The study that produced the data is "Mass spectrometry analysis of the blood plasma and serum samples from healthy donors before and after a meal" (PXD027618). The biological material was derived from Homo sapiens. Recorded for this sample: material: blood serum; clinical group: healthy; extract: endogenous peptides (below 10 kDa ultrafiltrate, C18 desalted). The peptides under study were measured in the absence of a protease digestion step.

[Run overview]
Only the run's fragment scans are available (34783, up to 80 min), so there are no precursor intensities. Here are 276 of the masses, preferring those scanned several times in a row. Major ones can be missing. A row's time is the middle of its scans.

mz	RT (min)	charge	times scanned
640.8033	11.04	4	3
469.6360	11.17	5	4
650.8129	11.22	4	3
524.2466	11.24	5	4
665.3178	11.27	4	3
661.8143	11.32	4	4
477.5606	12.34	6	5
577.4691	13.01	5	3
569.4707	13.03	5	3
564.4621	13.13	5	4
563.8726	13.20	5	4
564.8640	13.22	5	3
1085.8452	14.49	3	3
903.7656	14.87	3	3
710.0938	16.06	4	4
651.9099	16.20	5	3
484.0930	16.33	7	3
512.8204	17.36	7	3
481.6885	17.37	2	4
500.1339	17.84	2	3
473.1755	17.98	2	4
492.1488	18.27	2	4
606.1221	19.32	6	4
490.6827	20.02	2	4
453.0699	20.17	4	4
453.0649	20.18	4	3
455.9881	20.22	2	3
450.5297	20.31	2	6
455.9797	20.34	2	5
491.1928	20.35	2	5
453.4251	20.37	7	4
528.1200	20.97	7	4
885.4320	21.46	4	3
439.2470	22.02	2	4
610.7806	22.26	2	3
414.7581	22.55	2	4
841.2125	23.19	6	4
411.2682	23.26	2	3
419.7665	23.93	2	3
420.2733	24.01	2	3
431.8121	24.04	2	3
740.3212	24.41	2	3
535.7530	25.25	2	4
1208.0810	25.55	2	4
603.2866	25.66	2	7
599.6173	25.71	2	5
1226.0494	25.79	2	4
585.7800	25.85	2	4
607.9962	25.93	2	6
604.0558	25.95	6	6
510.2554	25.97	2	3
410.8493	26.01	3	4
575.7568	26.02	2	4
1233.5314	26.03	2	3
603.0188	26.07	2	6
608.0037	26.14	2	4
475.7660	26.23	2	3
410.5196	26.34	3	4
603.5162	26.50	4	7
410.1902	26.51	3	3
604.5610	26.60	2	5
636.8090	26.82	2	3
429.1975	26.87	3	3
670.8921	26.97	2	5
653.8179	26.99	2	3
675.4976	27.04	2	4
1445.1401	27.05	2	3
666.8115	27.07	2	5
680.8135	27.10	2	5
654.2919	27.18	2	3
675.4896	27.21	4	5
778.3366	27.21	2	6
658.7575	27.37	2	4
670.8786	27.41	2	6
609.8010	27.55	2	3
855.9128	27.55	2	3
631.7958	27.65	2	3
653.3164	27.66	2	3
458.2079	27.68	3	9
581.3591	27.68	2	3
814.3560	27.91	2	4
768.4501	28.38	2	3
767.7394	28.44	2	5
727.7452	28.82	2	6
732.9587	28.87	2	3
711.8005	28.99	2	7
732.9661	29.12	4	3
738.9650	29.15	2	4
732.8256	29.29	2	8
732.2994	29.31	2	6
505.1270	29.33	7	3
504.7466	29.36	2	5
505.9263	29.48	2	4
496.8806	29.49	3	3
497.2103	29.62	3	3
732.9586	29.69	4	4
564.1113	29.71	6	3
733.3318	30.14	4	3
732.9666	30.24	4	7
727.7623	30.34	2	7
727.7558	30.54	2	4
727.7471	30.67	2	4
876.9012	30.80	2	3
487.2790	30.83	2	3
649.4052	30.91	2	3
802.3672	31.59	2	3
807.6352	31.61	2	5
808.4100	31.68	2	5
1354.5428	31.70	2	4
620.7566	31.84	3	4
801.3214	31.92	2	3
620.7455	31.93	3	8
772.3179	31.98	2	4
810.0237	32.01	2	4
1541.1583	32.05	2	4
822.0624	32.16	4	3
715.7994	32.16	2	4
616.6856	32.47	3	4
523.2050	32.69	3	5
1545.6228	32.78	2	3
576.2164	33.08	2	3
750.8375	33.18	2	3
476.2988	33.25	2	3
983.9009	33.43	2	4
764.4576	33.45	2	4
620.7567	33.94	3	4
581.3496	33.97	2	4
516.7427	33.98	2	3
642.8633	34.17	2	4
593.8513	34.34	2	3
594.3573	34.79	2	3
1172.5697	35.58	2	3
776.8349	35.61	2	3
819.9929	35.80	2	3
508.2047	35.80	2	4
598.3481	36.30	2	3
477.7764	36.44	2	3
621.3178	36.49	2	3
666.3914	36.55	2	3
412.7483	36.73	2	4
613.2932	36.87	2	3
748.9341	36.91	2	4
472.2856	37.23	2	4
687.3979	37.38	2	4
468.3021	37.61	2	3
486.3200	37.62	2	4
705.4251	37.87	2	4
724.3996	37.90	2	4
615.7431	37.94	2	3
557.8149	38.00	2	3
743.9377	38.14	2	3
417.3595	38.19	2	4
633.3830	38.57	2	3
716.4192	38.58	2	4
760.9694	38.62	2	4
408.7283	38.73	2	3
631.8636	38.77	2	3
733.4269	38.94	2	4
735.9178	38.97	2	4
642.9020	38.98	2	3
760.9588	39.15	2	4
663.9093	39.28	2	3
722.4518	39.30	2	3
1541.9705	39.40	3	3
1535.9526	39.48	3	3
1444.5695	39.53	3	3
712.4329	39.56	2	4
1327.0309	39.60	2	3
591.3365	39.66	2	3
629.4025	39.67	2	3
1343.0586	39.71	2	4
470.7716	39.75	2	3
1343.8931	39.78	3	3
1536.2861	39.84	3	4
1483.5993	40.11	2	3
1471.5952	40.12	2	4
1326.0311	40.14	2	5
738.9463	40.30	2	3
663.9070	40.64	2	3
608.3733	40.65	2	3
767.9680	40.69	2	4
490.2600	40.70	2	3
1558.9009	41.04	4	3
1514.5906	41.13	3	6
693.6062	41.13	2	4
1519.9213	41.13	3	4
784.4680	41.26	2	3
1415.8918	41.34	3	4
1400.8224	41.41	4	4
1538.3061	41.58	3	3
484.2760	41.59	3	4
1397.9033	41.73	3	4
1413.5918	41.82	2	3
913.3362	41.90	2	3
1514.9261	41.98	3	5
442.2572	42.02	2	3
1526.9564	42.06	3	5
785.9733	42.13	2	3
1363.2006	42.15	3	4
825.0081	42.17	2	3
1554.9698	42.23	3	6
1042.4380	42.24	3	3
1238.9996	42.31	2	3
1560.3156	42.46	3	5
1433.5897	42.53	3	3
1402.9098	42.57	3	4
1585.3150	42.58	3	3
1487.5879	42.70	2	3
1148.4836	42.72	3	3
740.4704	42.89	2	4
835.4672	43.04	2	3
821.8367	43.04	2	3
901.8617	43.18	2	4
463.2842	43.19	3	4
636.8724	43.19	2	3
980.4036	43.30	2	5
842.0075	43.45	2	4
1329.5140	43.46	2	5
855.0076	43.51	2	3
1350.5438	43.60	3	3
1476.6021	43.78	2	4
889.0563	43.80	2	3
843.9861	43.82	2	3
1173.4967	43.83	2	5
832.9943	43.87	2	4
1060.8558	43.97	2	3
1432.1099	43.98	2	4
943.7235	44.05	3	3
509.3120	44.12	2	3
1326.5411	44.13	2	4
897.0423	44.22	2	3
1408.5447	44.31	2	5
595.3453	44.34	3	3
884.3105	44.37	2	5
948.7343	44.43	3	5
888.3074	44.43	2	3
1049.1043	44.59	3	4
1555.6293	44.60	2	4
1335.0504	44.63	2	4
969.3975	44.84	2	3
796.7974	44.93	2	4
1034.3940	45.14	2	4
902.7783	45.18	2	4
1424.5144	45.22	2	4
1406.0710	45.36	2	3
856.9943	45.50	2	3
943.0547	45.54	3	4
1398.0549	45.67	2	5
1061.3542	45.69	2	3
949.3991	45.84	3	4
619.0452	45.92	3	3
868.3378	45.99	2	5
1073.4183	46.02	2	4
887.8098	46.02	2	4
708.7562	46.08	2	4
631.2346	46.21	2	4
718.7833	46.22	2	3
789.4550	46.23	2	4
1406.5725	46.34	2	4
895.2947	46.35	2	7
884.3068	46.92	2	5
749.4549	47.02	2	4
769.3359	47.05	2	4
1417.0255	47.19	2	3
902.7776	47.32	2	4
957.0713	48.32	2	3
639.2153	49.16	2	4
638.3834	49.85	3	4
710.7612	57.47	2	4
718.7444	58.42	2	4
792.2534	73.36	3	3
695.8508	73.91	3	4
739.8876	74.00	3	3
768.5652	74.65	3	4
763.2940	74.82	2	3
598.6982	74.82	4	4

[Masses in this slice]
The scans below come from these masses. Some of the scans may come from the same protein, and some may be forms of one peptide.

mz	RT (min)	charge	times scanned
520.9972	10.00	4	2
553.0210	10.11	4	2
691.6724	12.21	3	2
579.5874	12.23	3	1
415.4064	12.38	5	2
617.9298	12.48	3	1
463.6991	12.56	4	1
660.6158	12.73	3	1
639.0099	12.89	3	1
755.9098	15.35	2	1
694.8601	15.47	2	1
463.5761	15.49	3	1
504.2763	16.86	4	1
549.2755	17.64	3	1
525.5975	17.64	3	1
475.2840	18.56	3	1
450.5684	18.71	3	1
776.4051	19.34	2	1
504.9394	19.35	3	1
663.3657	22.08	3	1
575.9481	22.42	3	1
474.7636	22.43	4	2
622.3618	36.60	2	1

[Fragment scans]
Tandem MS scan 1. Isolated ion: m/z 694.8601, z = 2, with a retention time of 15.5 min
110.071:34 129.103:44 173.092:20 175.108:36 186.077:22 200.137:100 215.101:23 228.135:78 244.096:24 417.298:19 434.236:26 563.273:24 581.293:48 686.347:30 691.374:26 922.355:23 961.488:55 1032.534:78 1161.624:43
Plausible peptides:
1. NLEAGNVKETRAS: confident
Identified fragments: 200.137 [a2+]; 228.135 [b2+]; 434.236 [y4+]; 563.273 [y5+]; 581.293 [y11++]; 686.347 [precursor-NH3++]; 691.374 [y6+]; 961.488 [y9+]; 1032.534 [y10+]

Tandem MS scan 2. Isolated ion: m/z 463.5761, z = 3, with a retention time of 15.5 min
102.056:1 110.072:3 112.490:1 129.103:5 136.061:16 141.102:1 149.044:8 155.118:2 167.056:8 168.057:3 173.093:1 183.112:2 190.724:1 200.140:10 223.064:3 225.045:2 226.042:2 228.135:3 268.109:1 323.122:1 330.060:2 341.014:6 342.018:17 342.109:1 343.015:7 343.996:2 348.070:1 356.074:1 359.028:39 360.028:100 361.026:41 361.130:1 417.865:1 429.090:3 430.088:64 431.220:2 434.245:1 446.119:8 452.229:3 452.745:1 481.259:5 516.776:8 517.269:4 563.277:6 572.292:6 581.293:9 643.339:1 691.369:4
Same neutral mass as scan 1, at another charge and at about the same time. The peaks in common include that scan's b2+, y5+, y6+ and y11++.
Plausible peptides:
1. NLEAGNVKETRAS: fairly confident
Identified fragments: 102.056 [immonium E]; 200.140 [a2+]; 228.135 [b2+]; 452.745 [y8++]; 481.259 [y9++]; 516.776 [y10++]; 563.277 [y5+]; 572.292 [y11-H2O++]; 581.293 [y11++]; 691.369 [y6+]

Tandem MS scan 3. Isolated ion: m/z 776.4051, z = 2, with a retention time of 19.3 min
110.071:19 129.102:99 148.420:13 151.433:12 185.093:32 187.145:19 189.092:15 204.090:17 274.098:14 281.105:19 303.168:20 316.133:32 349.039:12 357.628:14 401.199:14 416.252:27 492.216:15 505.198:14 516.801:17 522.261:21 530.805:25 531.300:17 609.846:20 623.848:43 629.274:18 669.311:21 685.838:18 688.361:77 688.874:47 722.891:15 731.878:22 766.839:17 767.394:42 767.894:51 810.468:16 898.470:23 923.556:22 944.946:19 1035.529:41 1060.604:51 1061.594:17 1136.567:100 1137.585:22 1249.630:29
Plausible peptides:
1. SSKITHRIHWESA: confident
Identified fragments: 110.071 [immonium H]; 303.168 [b3+]; 316.133 [int(WE)]; 416.252 [b4+]; 492.216 [y4+]; 530.805 [b9++]; 623.848 [b10++]; 629.274 [y5+]; 688.361 [b11++]; 722.891 [b12-H2O++]; 731.878 [b12++]; 767.394 [precursor-H2O++]; 767.894 [precursor-NH3++]; 810.468 [b7+]; 898.470 [y7+]; 923.556 [b8+]; 1035.529 [y8+]; 1060.604 [b9+]; 1136.567 [y9+]; 1249.630 [y10+]

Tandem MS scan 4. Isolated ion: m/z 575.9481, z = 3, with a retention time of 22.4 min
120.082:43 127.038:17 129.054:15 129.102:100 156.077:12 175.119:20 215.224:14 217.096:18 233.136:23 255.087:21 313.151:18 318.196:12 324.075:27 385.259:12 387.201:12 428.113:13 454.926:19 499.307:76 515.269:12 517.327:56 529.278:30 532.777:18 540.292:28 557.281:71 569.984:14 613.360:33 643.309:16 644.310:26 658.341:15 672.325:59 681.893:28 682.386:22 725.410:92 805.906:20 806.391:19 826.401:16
Plausible peptides: not identified

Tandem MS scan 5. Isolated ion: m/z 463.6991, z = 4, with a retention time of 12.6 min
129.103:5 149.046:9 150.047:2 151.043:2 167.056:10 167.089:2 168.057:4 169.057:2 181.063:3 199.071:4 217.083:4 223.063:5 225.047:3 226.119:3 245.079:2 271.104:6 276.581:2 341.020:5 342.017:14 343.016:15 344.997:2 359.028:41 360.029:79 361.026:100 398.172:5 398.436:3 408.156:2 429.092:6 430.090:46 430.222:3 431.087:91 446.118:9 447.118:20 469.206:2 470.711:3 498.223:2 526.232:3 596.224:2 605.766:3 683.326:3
Plausible peptides:
1. EDPQGDAAQKTDTSHHD: fairly confident
Identified fragments: 217.083 [a2+]; 245.079 [b2+]; 271.104 [y2+]; 408.156 [y3+]; 470.711 [y8++]; 526.232 [y9-NH3++]; 605.766 [y11++]

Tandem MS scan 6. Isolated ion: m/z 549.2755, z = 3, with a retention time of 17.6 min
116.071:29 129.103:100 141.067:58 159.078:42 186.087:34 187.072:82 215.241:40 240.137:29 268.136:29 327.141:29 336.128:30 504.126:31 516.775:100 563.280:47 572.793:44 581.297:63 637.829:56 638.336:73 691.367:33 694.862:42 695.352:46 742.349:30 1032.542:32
Compared with scan 2, the neutral mass is about 257.10 Da heavier. Recurring here: scan 2's y5+, y6+, y10++ and y11++.
Plausible peptides:
1. ADANLEAGNVKETRAS: confident
Identified fragments: 159.078 [a2+]; 186.087 [int(AN)]; 187.072 [b2+]; 516.775 [y10++]; 563.280 [y5+]; 572.793 [y11-NH3++]; 581.297 [y11++]; 637.829 [y12++]; 638.336 [y12++ 13C]; 691.367 [y6+]; 694.862 [y13++]; 742.349 [b8+]; 1032.542 [y10+]

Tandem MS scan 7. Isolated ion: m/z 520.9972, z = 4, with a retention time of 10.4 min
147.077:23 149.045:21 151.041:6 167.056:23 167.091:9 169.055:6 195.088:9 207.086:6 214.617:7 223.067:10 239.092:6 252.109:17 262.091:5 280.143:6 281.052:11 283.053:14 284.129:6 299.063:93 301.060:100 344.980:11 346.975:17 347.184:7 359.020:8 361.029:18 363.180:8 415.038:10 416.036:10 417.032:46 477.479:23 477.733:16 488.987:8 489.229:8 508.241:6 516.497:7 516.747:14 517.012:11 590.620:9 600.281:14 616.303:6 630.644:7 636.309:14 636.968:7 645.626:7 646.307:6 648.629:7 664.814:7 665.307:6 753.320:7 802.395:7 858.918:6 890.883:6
Plausible peptides:
1. HNLGHGHKHERDQGHGHQ: fairly confident
Identified fragments: 147.077 [y1+]; 252.109 [b2+]; 280.143 [b5++]; 347.184 [b3-H2O+]; 489.229 [y12+++]; 508.241 [y13+++]; 516.497 [precursor-H2O++++]; 516.747 [precursor-NH3++++]; 616.303 [b6+]; 645.626 [b17+++]; 648.629 [y17+++]; 664.814 [y11++]; 802.395 [b14++]

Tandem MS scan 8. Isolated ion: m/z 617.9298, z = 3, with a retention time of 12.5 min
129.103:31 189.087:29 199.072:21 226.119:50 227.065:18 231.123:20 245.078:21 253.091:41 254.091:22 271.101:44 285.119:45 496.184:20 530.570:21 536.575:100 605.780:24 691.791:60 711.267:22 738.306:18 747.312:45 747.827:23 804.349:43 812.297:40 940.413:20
The same neutral mass as scan 5, in a different charge state and at about the same time. The peaks in common include scan 5's b2+, y2+ and y11++.
Plausible peptides:
1. EDPQGDAAQKTDTSHHD: fairly confident
Identified fragments: 189.087 [int(TS)]; 226.119 [int(PQ)]; 227.065 [b2-H2O+]; 245.078 [b2+]; 253.091 [y2-H2O+]; 271.101 [y2+]; 536.575 [y15+++]; 605.780 [y11++]; 691.791 [y13++]; 711.267 [y6+]; 747.312 [y14-NH3++]; 804.349 [y15++]; 940.413 [y8+]

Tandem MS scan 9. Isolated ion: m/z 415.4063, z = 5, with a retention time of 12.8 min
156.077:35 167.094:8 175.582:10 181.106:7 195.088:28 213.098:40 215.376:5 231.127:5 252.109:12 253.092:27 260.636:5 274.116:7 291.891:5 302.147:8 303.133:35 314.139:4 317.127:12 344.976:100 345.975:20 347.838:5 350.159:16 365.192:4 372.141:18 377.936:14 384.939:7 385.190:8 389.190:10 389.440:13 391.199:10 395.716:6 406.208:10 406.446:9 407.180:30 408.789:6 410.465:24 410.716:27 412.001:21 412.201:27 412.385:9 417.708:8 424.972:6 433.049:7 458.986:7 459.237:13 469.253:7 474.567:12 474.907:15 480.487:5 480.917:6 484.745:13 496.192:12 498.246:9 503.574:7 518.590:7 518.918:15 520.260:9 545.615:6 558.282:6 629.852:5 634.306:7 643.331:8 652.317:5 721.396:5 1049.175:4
Plausible peptides:
1. HDWGHEKQRKHNLGHGH: confident
Identified fragments: 156.077 [y1+]; 175.582 [y3++]; 195.088 [y2-H2O+]; 213.098 [y2+]; 252.109 [int(GHG)]; 253.092 [b2+]; 260.636 [y5++]; 317.127 [b5++]; 350.159 [y3+]; 365.192 [int(HNL)]; 407.180 [y4+]; 412.001 [precursor-NH3^5]; 412.201 [precursor-NH3^5 13C]; 480.917 [y12+++]; 496.192 [b4+]; 518.590 [b12+++]; 520.260 [y5+]; 545.615 [y14+++]; 634.306 [y6+]

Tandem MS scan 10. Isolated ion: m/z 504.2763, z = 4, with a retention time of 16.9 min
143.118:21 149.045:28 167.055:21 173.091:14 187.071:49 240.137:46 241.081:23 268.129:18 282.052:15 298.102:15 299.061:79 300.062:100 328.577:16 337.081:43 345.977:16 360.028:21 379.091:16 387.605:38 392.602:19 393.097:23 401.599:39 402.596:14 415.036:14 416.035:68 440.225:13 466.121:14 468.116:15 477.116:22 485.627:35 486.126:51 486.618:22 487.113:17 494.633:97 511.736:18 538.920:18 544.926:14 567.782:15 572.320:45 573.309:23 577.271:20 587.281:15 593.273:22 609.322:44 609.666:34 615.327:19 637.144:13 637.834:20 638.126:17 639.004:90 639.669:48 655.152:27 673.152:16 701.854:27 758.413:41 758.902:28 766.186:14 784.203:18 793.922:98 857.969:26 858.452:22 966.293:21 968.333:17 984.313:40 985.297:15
Plausible peptides:
1. VAEKALQEYRKKHREE: confident
Identified fragments: 143.118 [a2+]; 572.320 [y13+++]; 573.309 [y8++]; 577.271 [int(QEYR)]; 615.327 [y14+++]; 637.834 [y9++]; 639.004 [y15+++]; 701.854 [y10++]; 758.413 [y11++]; 793.922 [y12++]; 857.969 [y13++]

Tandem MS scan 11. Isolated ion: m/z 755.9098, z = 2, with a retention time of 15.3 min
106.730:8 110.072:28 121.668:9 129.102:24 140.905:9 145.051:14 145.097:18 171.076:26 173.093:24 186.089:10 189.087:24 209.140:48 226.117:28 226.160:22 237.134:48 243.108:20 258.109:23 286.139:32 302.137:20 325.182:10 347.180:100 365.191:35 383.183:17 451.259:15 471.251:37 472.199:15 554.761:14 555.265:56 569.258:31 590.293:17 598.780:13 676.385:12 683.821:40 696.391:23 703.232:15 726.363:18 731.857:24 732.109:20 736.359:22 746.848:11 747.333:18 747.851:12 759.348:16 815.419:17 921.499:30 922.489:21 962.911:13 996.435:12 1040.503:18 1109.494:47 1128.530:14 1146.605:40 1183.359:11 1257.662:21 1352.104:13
Plausible peptides:
1. HVQPQPQPKPQVQ: fairly confident
Identified fragments: 110.072 [immonium H]; 209.140 [a2+]; 237.134 [b2+]; 325.182 [int(VQP)]; 347.180 [b3-H2O+]; 365.191 [b3+]; 451.259 [int(PQPK)]; 471.251 [y4+]; 590.293 [b5+]; 696.391 [y6+]; 815.419 [b7+]; 921.499 [y8+]; 1146.605 [y10+]; 1257.662 [y11-NH3+]

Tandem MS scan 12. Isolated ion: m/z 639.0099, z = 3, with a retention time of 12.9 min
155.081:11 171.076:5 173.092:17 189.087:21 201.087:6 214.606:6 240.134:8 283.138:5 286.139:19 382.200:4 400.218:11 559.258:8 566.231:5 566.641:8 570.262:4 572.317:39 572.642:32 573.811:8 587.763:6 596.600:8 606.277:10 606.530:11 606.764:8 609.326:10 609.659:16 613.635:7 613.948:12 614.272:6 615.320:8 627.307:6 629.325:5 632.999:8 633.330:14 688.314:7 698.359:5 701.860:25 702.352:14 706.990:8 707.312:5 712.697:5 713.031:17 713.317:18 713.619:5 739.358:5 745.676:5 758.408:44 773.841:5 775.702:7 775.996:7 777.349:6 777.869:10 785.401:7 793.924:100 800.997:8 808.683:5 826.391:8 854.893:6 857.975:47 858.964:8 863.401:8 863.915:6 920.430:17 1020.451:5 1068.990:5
Against scan 10, this peptide measures about 99.07 Da lighter. Shared peaks include that scan's y10++, y11++, y12++, y13++ and y13+++.
Plausible peptides:
1. AEKALQEYRKKHREE: fairly confident
Identified fragments: 173.092 [a2+]; 201.087 [b2+]; 400.218 [b4+]; 570.262 [y4+]; 572.317 [y13+++]; 609.326 [b10++]; 629.325 [y9-NH3++]; 632.999 [precursor-H2O+++]; 633.330 [precursor-NH3+++]; 698.359 [y5+]; 701.860 [y10++]; 758.408 [y11++]; 785.401 [y12-NH3++]; 793.924 [y12++]; 857.975 [y13++]

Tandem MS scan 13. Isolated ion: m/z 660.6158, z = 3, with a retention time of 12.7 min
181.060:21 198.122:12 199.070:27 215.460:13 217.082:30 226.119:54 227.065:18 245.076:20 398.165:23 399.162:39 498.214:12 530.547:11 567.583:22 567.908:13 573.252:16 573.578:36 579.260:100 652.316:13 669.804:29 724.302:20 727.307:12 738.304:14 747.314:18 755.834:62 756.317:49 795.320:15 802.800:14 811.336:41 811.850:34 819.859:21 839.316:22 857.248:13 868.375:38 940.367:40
Against scan 8, this peptide measures about 128.06 Da heavier. The peaks in common include scan 8's b2+. Shifted by that mass, divided by the ion's charge: scan 8's y2+ to 399.162 (y3+ here), y6+ to 839.316 (y7+ here), y11++ to 669.804 (y12++ here), y13++ to 755.834 (y14++ here), y15++ to 868.375 (y16++ here).
Plausible peptides:
1. EDPQGDAAQKTDTSHHDQ: confident
Identified fragments: 198.122 [int(PQ-CO)]; 217.082 [a2+]; 226.119 [int(PQ)]; 227.065 [b2-H2O+]; 245.076 [b2+]; 398.165 [int(DPQG)]; 399.162 [y3+]; 579.260 [y16+++]; 669.804 [y12++]; 724.302 [y6+]; 727.307 [y13++]; 747.314 [y14-NH3++]; 755.834 [y14++]; 811.336 [y15-NH3++]; 819.859 [y15++]; 839.316 [y7+]; 868.375 [y16++]; 940.367 [y8+]

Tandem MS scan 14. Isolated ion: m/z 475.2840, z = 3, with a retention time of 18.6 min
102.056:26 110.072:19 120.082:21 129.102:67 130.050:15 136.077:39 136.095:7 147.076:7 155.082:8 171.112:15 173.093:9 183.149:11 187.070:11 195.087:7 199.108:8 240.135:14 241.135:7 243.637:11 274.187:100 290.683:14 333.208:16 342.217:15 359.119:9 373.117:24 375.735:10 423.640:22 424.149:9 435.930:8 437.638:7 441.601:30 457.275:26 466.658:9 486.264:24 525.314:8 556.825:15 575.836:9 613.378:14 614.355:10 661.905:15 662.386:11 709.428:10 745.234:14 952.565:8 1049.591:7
Plausible peptides:
1. TPIQRTIKPDVR: confident
Identified fragments: 171.112 [a2+]; 199.108 [b2+]; 243.637 [y4++]; 274.187 [y2+]; 441.601 [y11+++]; 486.264 [y4+]; 556.825 [y9++]; 575.836 [b10++]; 613.378 [y10++]; 614.355 [y5+]; 661.905 [y11++]; 709.428 [y6-H2O+]

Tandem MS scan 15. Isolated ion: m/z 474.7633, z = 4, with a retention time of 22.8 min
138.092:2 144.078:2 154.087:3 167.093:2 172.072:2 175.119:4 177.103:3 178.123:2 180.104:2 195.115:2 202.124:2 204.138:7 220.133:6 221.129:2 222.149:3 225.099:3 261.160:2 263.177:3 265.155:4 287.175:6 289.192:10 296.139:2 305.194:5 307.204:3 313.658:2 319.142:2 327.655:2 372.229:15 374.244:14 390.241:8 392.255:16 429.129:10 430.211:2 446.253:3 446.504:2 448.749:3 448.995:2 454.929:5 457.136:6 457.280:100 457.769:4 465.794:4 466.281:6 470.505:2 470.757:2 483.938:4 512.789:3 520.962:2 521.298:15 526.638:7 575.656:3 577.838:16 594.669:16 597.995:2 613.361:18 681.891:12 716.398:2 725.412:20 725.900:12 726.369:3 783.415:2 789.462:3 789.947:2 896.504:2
Plausible peptides:
1. NGFKSHALQLNNRQIR: confident
Identified fragments: 144.078 [a2+]; 172.072 [b2+]; 175.119 [y1+]; 319.142 [b3+]; 327.655 [b6-NH3++]; 430.211 [b4-NH3+]; 446.253 [y15++++]; 446.504 [y15++++ 13C]; 448.749 [y7-NH3++]; 454.929 [y11+++]; 470.505 [precursor-NH3++++]; 470.757 [precursor-NH3++++ 13C]; 483.938 [y12+++]; 512.789 [y8-NH3++]; 521.298 [y8++]; 526.638 [y13+++]; 575.656 [y14+++]; 577.838 [y9++]; 594.669 [y15+++]; 613.361 [y10++]; 681.891 [y11++]; 716.398 [y12-H2O++]; 725.412 [y12++]; 783.415 [y6-NH3+]; 789.462 [y13++]; 896.504 [y7-NH3+]

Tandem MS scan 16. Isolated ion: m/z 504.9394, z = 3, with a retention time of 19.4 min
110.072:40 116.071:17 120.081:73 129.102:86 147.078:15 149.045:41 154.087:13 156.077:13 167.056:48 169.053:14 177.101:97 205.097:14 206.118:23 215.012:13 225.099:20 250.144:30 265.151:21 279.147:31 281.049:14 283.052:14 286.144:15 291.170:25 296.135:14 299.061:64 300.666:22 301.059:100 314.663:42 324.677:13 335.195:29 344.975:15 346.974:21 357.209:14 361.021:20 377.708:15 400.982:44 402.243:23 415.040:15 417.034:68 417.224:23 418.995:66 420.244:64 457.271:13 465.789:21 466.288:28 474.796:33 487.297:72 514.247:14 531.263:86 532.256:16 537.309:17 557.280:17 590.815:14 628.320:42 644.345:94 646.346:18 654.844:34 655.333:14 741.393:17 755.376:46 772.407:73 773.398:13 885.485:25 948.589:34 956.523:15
Plausible peptides:
1. GFKSHALQLNNRQ: confident
Identified fragments: 110.072 [immonium H]; 120.081 [immonium F]; 147.078 [y1+]; 177.101 [a2+]; 205.097 [b2+]; 279.147 [b5++]; 296.135 [int(SHA)]; 314.663 [b6++]; 417.224 [y3+]; 514.247 [y4-NH3+]; 531.263 [y4+]; 557.280 [b5+]; 590.815 [y10++]; 628.320 [b6+]; 644.345 [y5+]; 646.346 [y11-NH3++]; 741.393 [b7+]; 755.376 [y6-NH3+]; 772.407 [y6+]; 885.485 [y7+]; 956.523 [y8+]

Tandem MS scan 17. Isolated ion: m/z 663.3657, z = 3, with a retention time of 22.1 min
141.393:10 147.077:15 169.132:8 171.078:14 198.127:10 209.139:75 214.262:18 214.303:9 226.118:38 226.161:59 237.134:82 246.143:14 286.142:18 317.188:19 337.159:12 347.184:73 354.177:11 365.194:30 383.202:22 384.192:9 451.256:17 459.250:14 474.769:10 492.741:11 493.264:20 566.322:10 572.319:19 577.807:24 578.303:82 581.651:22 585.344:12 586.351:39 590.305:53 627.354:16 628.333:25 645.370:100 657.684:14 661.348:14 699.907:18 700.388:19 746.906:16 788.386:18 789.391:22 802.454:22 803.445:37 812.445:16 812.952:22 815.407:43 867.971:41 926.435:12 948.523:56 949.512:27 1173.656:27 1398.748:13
Against scan 11, this peptide measures about 477.27 Da heavier. Recurring here: scan 11's b2+, b3+, b5+ and b7+. Moved by the same mass: scan 11's y4+ to 948.523 (y8+ here), y6+ to 1173.656 (y10+ here).
Plausible peptides:
1. HVQPQPQPKPQVQLHVQ: confident
Identified fragments: 147.077 [y1+]; 209.139 [a2+]; 226.118 [int(QP)]; 237.134 [b2+]; 246.143 [y2+]; 347.184 [b3-H2O+]; 354.177 [int(QPQ)]; 365.194 [b3+]; 383.202 [y3+]; 474.769 [y8++]; 590.305 [b5+]; 657.684 [precursor-NH3+++]; 699.907 [y12++]; 746.906 [b13++]; 803.445 [b14++]; 812.445 [y14++]; 812.952 [y14++ 13C]; 815.407 [b7+]; 867.971 [y15-NH3++]; 948.523 [y8+]; 1173.656 [y10+]

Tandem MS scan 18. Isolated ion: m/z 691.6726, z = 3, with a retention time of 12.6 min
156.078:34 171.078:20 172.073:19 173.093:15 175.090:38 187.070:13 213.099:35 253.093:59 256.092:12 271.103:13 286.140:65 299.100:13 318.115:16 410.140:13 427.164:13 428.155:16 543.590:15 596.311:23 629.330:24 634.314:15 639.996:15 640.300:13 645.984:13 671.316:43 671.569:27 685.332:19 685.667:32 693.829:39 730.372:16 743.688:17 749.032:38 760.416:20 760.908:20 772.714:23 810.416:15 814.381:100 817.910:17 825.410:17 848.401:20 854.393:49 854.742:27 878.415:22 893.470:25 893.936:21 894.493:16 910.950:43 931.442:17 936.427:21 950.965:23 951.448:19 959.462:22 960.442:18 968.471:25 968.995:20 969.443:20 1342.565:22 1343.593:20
Same neutral mass as scan 9, in a different charge state and at about the same time. The peaks in common include that scan's b2+, y1+, y2+ and y6+.
Plausible peptides:
1. HDWGHEKQRKHNLGHGH: fairly confident
Identified fragments: 156.078 [y1+]; 213.099 [y2+]; 253.093 [b2+]; 634.314 [y6+]; 645.984 [y16+++]; 685.667 [precursor-H2O+++]; 817.910 [y14++]; 825.410 [b13-NH3++]; 910.950 [y15++]; 950.965 [b16-NH3++]; 959.462 [b16++]; 968.471 [y16++]

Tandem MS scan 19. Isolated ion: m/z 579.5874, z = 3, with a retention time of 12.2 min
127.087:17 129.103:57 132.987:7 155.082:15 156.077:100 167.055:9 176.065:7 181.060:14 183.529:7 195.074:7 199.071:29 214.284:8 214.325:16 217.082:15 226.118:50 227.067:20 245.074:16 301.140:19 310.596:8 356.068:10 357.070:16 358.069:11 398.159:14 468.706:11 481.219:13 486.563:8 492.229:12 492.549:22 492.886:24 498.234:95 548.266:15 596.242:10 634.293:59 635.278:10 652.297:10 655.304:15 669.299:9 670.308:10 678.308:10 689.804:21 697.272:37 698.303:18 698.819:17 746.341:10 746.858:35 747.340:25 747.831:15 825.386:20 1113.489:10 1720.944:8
Against scan 5, this peptide measures about 115.03 Da lighter. Recurring here: that scan's b2+. Shifted by that mass, divided by the ion's charge: scan 5's y2+ to 156.077 (y1+ here), y11++ to 548.266 (y10++ here).
Plausible peptides:
1. EDPQGDAAQKTDTSHH: confident
Identified fragments: 156.077 [y1+]; 217.082 [a2+]; 227.067 [b2-H2O+]; 245.074 [b2+]; 468.706 [y8-NH3++]; 481.219 [y4+]; 498.234 [y14+++]; 548.266 [y10++]; 596.242 [y5+]; 634.293 [y12++]; 689.804 [y13-NH3++]; 698.303 [y13++]; 825.386 [y7+]

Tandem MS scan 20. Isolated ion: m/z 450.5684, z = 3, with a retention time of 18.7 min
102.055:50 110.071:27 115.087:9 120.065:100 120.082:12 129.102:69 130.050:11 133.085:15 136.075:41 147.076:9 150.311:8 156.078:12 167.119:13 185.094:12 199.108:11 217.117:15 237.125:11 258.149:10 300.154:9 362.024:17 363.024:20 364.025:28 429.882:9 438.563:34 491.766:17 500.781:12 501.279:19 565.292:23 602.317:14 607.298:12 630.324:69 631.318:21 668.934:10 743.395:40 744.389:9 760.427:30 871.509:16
Plausible peptides:
1. SSRIGEIKEETT: confident
Identified fragments: 102.055 [y1-H2O+]; 120.065 [y1+]; 147.076 [a2+]; 300.154 [int(IGE)]; 491.766 [b9-H2O++]; 500.781 [b9++]; 501.279 [b5+]; 565.292 [b10++]; 607.298 [y5+]; 630.324 [b6+]; 743.395 [b7+]; 871.509 [b8+]

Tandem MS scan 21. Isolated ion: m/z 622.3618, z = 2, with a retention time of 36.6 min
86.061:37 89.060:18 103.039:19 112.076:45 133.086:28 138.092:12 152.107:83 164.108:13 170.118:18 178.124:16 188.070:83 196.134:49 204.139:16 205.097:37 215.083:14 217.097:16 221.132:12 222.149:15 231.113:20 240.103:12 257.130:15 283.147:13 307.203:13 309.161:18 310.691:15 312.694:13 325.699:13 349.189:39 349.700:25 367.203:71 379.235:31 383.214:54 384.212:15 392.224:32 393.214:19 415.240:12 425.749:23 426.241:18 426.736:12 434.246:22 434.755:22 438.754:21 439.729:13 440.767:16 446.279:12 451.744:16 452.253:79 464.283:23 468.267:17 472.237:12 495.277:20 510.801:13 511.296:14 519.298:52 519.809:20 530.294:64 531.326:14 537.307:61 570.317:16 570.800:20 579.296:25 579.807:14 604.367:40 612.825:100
Plausible peptides: not identified

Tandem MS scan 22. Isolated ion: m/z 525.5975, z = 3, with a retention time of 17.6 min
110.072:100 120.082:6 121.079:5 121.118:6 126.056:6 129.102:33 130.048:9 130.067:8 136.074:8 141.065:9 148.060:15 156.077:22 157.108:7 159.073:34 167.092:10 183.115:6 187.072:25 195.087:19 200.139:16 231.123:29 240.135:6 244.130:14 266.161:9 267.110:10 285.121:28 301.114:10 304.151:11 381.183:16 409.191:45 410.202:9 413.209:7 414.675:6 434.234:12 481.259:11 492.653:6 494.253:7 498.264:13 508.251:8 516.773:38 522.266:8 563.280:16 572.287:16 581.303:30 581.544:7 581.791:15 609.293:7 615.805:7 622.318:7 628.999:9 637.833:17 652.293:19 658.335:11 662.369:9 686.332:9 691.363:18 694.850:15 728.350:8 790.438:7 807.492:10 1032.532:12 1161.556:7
Relative to scan 6, the neutral mass is about 71.03 Da lighter. The peaks in common include that scan's y5+, y6+, y10+, y10++, y11++, y12++ and y13++.
Plausible peptides:
1. DANLEAGNVKETRAS: confident
Identified fragments: 187.072 [b2+]; 301.114 [b3+]; 434.234 [y4+]; 481.259 [y9++]; 516.773 [y10++]; 563.280 [y5+]; 572.287 [y11-H2O++]; 581.303 [y11++]; 637.833 [y12++]; 691.363 [y6+]; 694.850 [y13++]; 790.438 [y7+]; 1032.532 [y10+]

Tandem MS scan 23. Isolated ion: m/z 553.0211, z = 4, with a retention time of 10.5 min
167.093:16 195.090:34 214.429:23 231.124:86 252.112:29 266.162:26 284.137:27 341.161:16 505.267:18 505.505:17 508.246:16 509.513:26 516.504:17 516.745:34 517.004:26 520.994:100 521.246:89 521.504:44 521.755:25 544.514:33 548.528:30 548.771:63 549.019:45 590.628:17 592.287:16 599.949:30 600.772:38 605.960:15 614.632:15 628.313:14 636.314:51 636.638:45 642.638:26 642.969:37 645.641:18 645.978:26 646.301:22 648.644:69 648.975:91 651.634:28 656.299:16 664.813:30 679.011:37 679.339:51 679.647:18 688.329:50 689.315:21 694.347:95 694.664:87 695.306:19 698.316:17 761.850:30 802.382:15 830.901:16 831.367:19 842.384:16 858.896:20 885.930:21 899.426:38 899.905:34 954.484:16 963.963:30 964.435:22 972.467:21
Against scan 7, the neutral mass is about 128.10 Da heavier. Recurring here: scan 7's y11++, y13+++ and y17+++. Moved by the same mass, divided by the ion's charge: scan 7's b17+++ to 688.329 (b18+++ here).
Plausible peptides:
1. KHNLGHGHKHERDQGHGHQ: fairly confident
Identified fragments: 252.112 [int(GHG)]; 266.162 [b2+]; 284.137 [y2+]; 341.161 [y3+]; 505.267 [b9++]; 508.246 [y13+++]; 548.528 [precursor-H2O++++]; 548.771 [precursor-NH3++++]; 549.019 [precursor-NH3++++ 13C]; 600.772 [y10++]; 642.638 [b17+++]; 642.969 [b17+++ 13C]; 648.644 [y17+++]; 648.975 [y17+++ 13C]; 656.299 [y11-NH3++]; 664.813 [y11++]; 688.329 [b18+++]; 761.850 [y13++]; 858.896 [y15++]; 954.484 [b17-H2O++]; 963.963 [y17-NH3++]; 972.467 [y17++]

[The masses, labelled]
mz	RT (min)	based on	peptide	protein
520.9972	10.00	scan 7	HNLGHGHKHERDQGHGHQ	KNG1
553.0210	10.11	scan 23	KHNLGHGHKHERDQGHGHQ	KNG1
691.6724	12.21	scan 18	HDWGHEKQRKHNLGHGH	KNG1
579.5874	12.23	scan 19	EDPQGDAAQKTDTSHH	SERPINA1
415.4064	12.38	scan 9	HDWGHEKQRKHNLGHGH	KNG1
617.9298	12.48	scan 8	EDPQGDAAQKTDTSHHD	SERPINA1
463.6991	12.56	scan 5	EDPQGDAAQKTDTSHHD	SERPINA1
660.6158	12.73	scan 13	EDPQGDAAQKTDTSHHDQ	SERPINA1
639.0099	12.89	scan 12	AEKALQEYRKKHREE	CLU
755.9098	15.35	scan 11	HVQPQPQPKPQVQ	ZYX
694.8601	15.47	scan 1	NLEAGNVKETRAS	FBN1
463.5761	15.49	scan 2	NLEAGNVKETRAS	FBN1
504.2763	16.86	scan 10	VAEKALQEYRKKHREE	CLU
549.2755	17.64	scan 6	ADANLEAGNVKETRAS	FBN1
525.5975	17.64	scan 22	DANLEAGNVKETRAS	FBN1
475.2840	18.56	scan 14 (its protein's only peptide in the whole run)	TPIQRTIKPDVR	FN1 (rests on one peptide)
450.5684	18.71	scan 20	SSRIGEIKEETT	KNG1
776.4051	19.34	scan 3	SSKITHRIHWESA	C3
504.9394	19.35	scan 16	GFKSHALQLNNRQ	C4A (or a close relative)
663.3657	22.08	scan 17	HVQPQPQPKPQVQLHVQ	ZYX
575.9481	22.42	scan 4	unknown	-
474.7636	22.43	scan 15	NGFKSHALQLNNRQIR	C4A (or a close relative)
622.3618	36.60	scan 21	unknown	-

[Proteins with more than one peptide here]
- Scans 1, 2, 6 and 22: 3 peptides of Fibrillin-1 (FBN1, P35555). These scans cover residues 25-40 of its 2871 residues.
- Scans 5, 8, 13 and 19: 3 peptides of Alpha-1-antitrypsin (SERPINA1, P01009). These scans cover residues 25-42 of its 418 residues.
- Scans 7, 9, 18, 20 and 23: 4 peptides of Kininogen-1 (KNG1, P01042). These scans cover residues 390-401 and 429-456 of its 644 residues.
- Scans 10 and 12: 2 peptides of Clusterin (CLU, P10909). These scans cover residues 434-449 of its 449 residues.
- Scans 11 and 17: 2 peptides of Zyxin (ZYX, Q15942). These scans cover residues 223-239 of its 572 residues.
- Scans 15 and 16: 2 peptides of Complement C4-A (C4A, P0C0L4). These scans cover residues 1337-1352 of its 1744 residues. Each could also come from a close relative.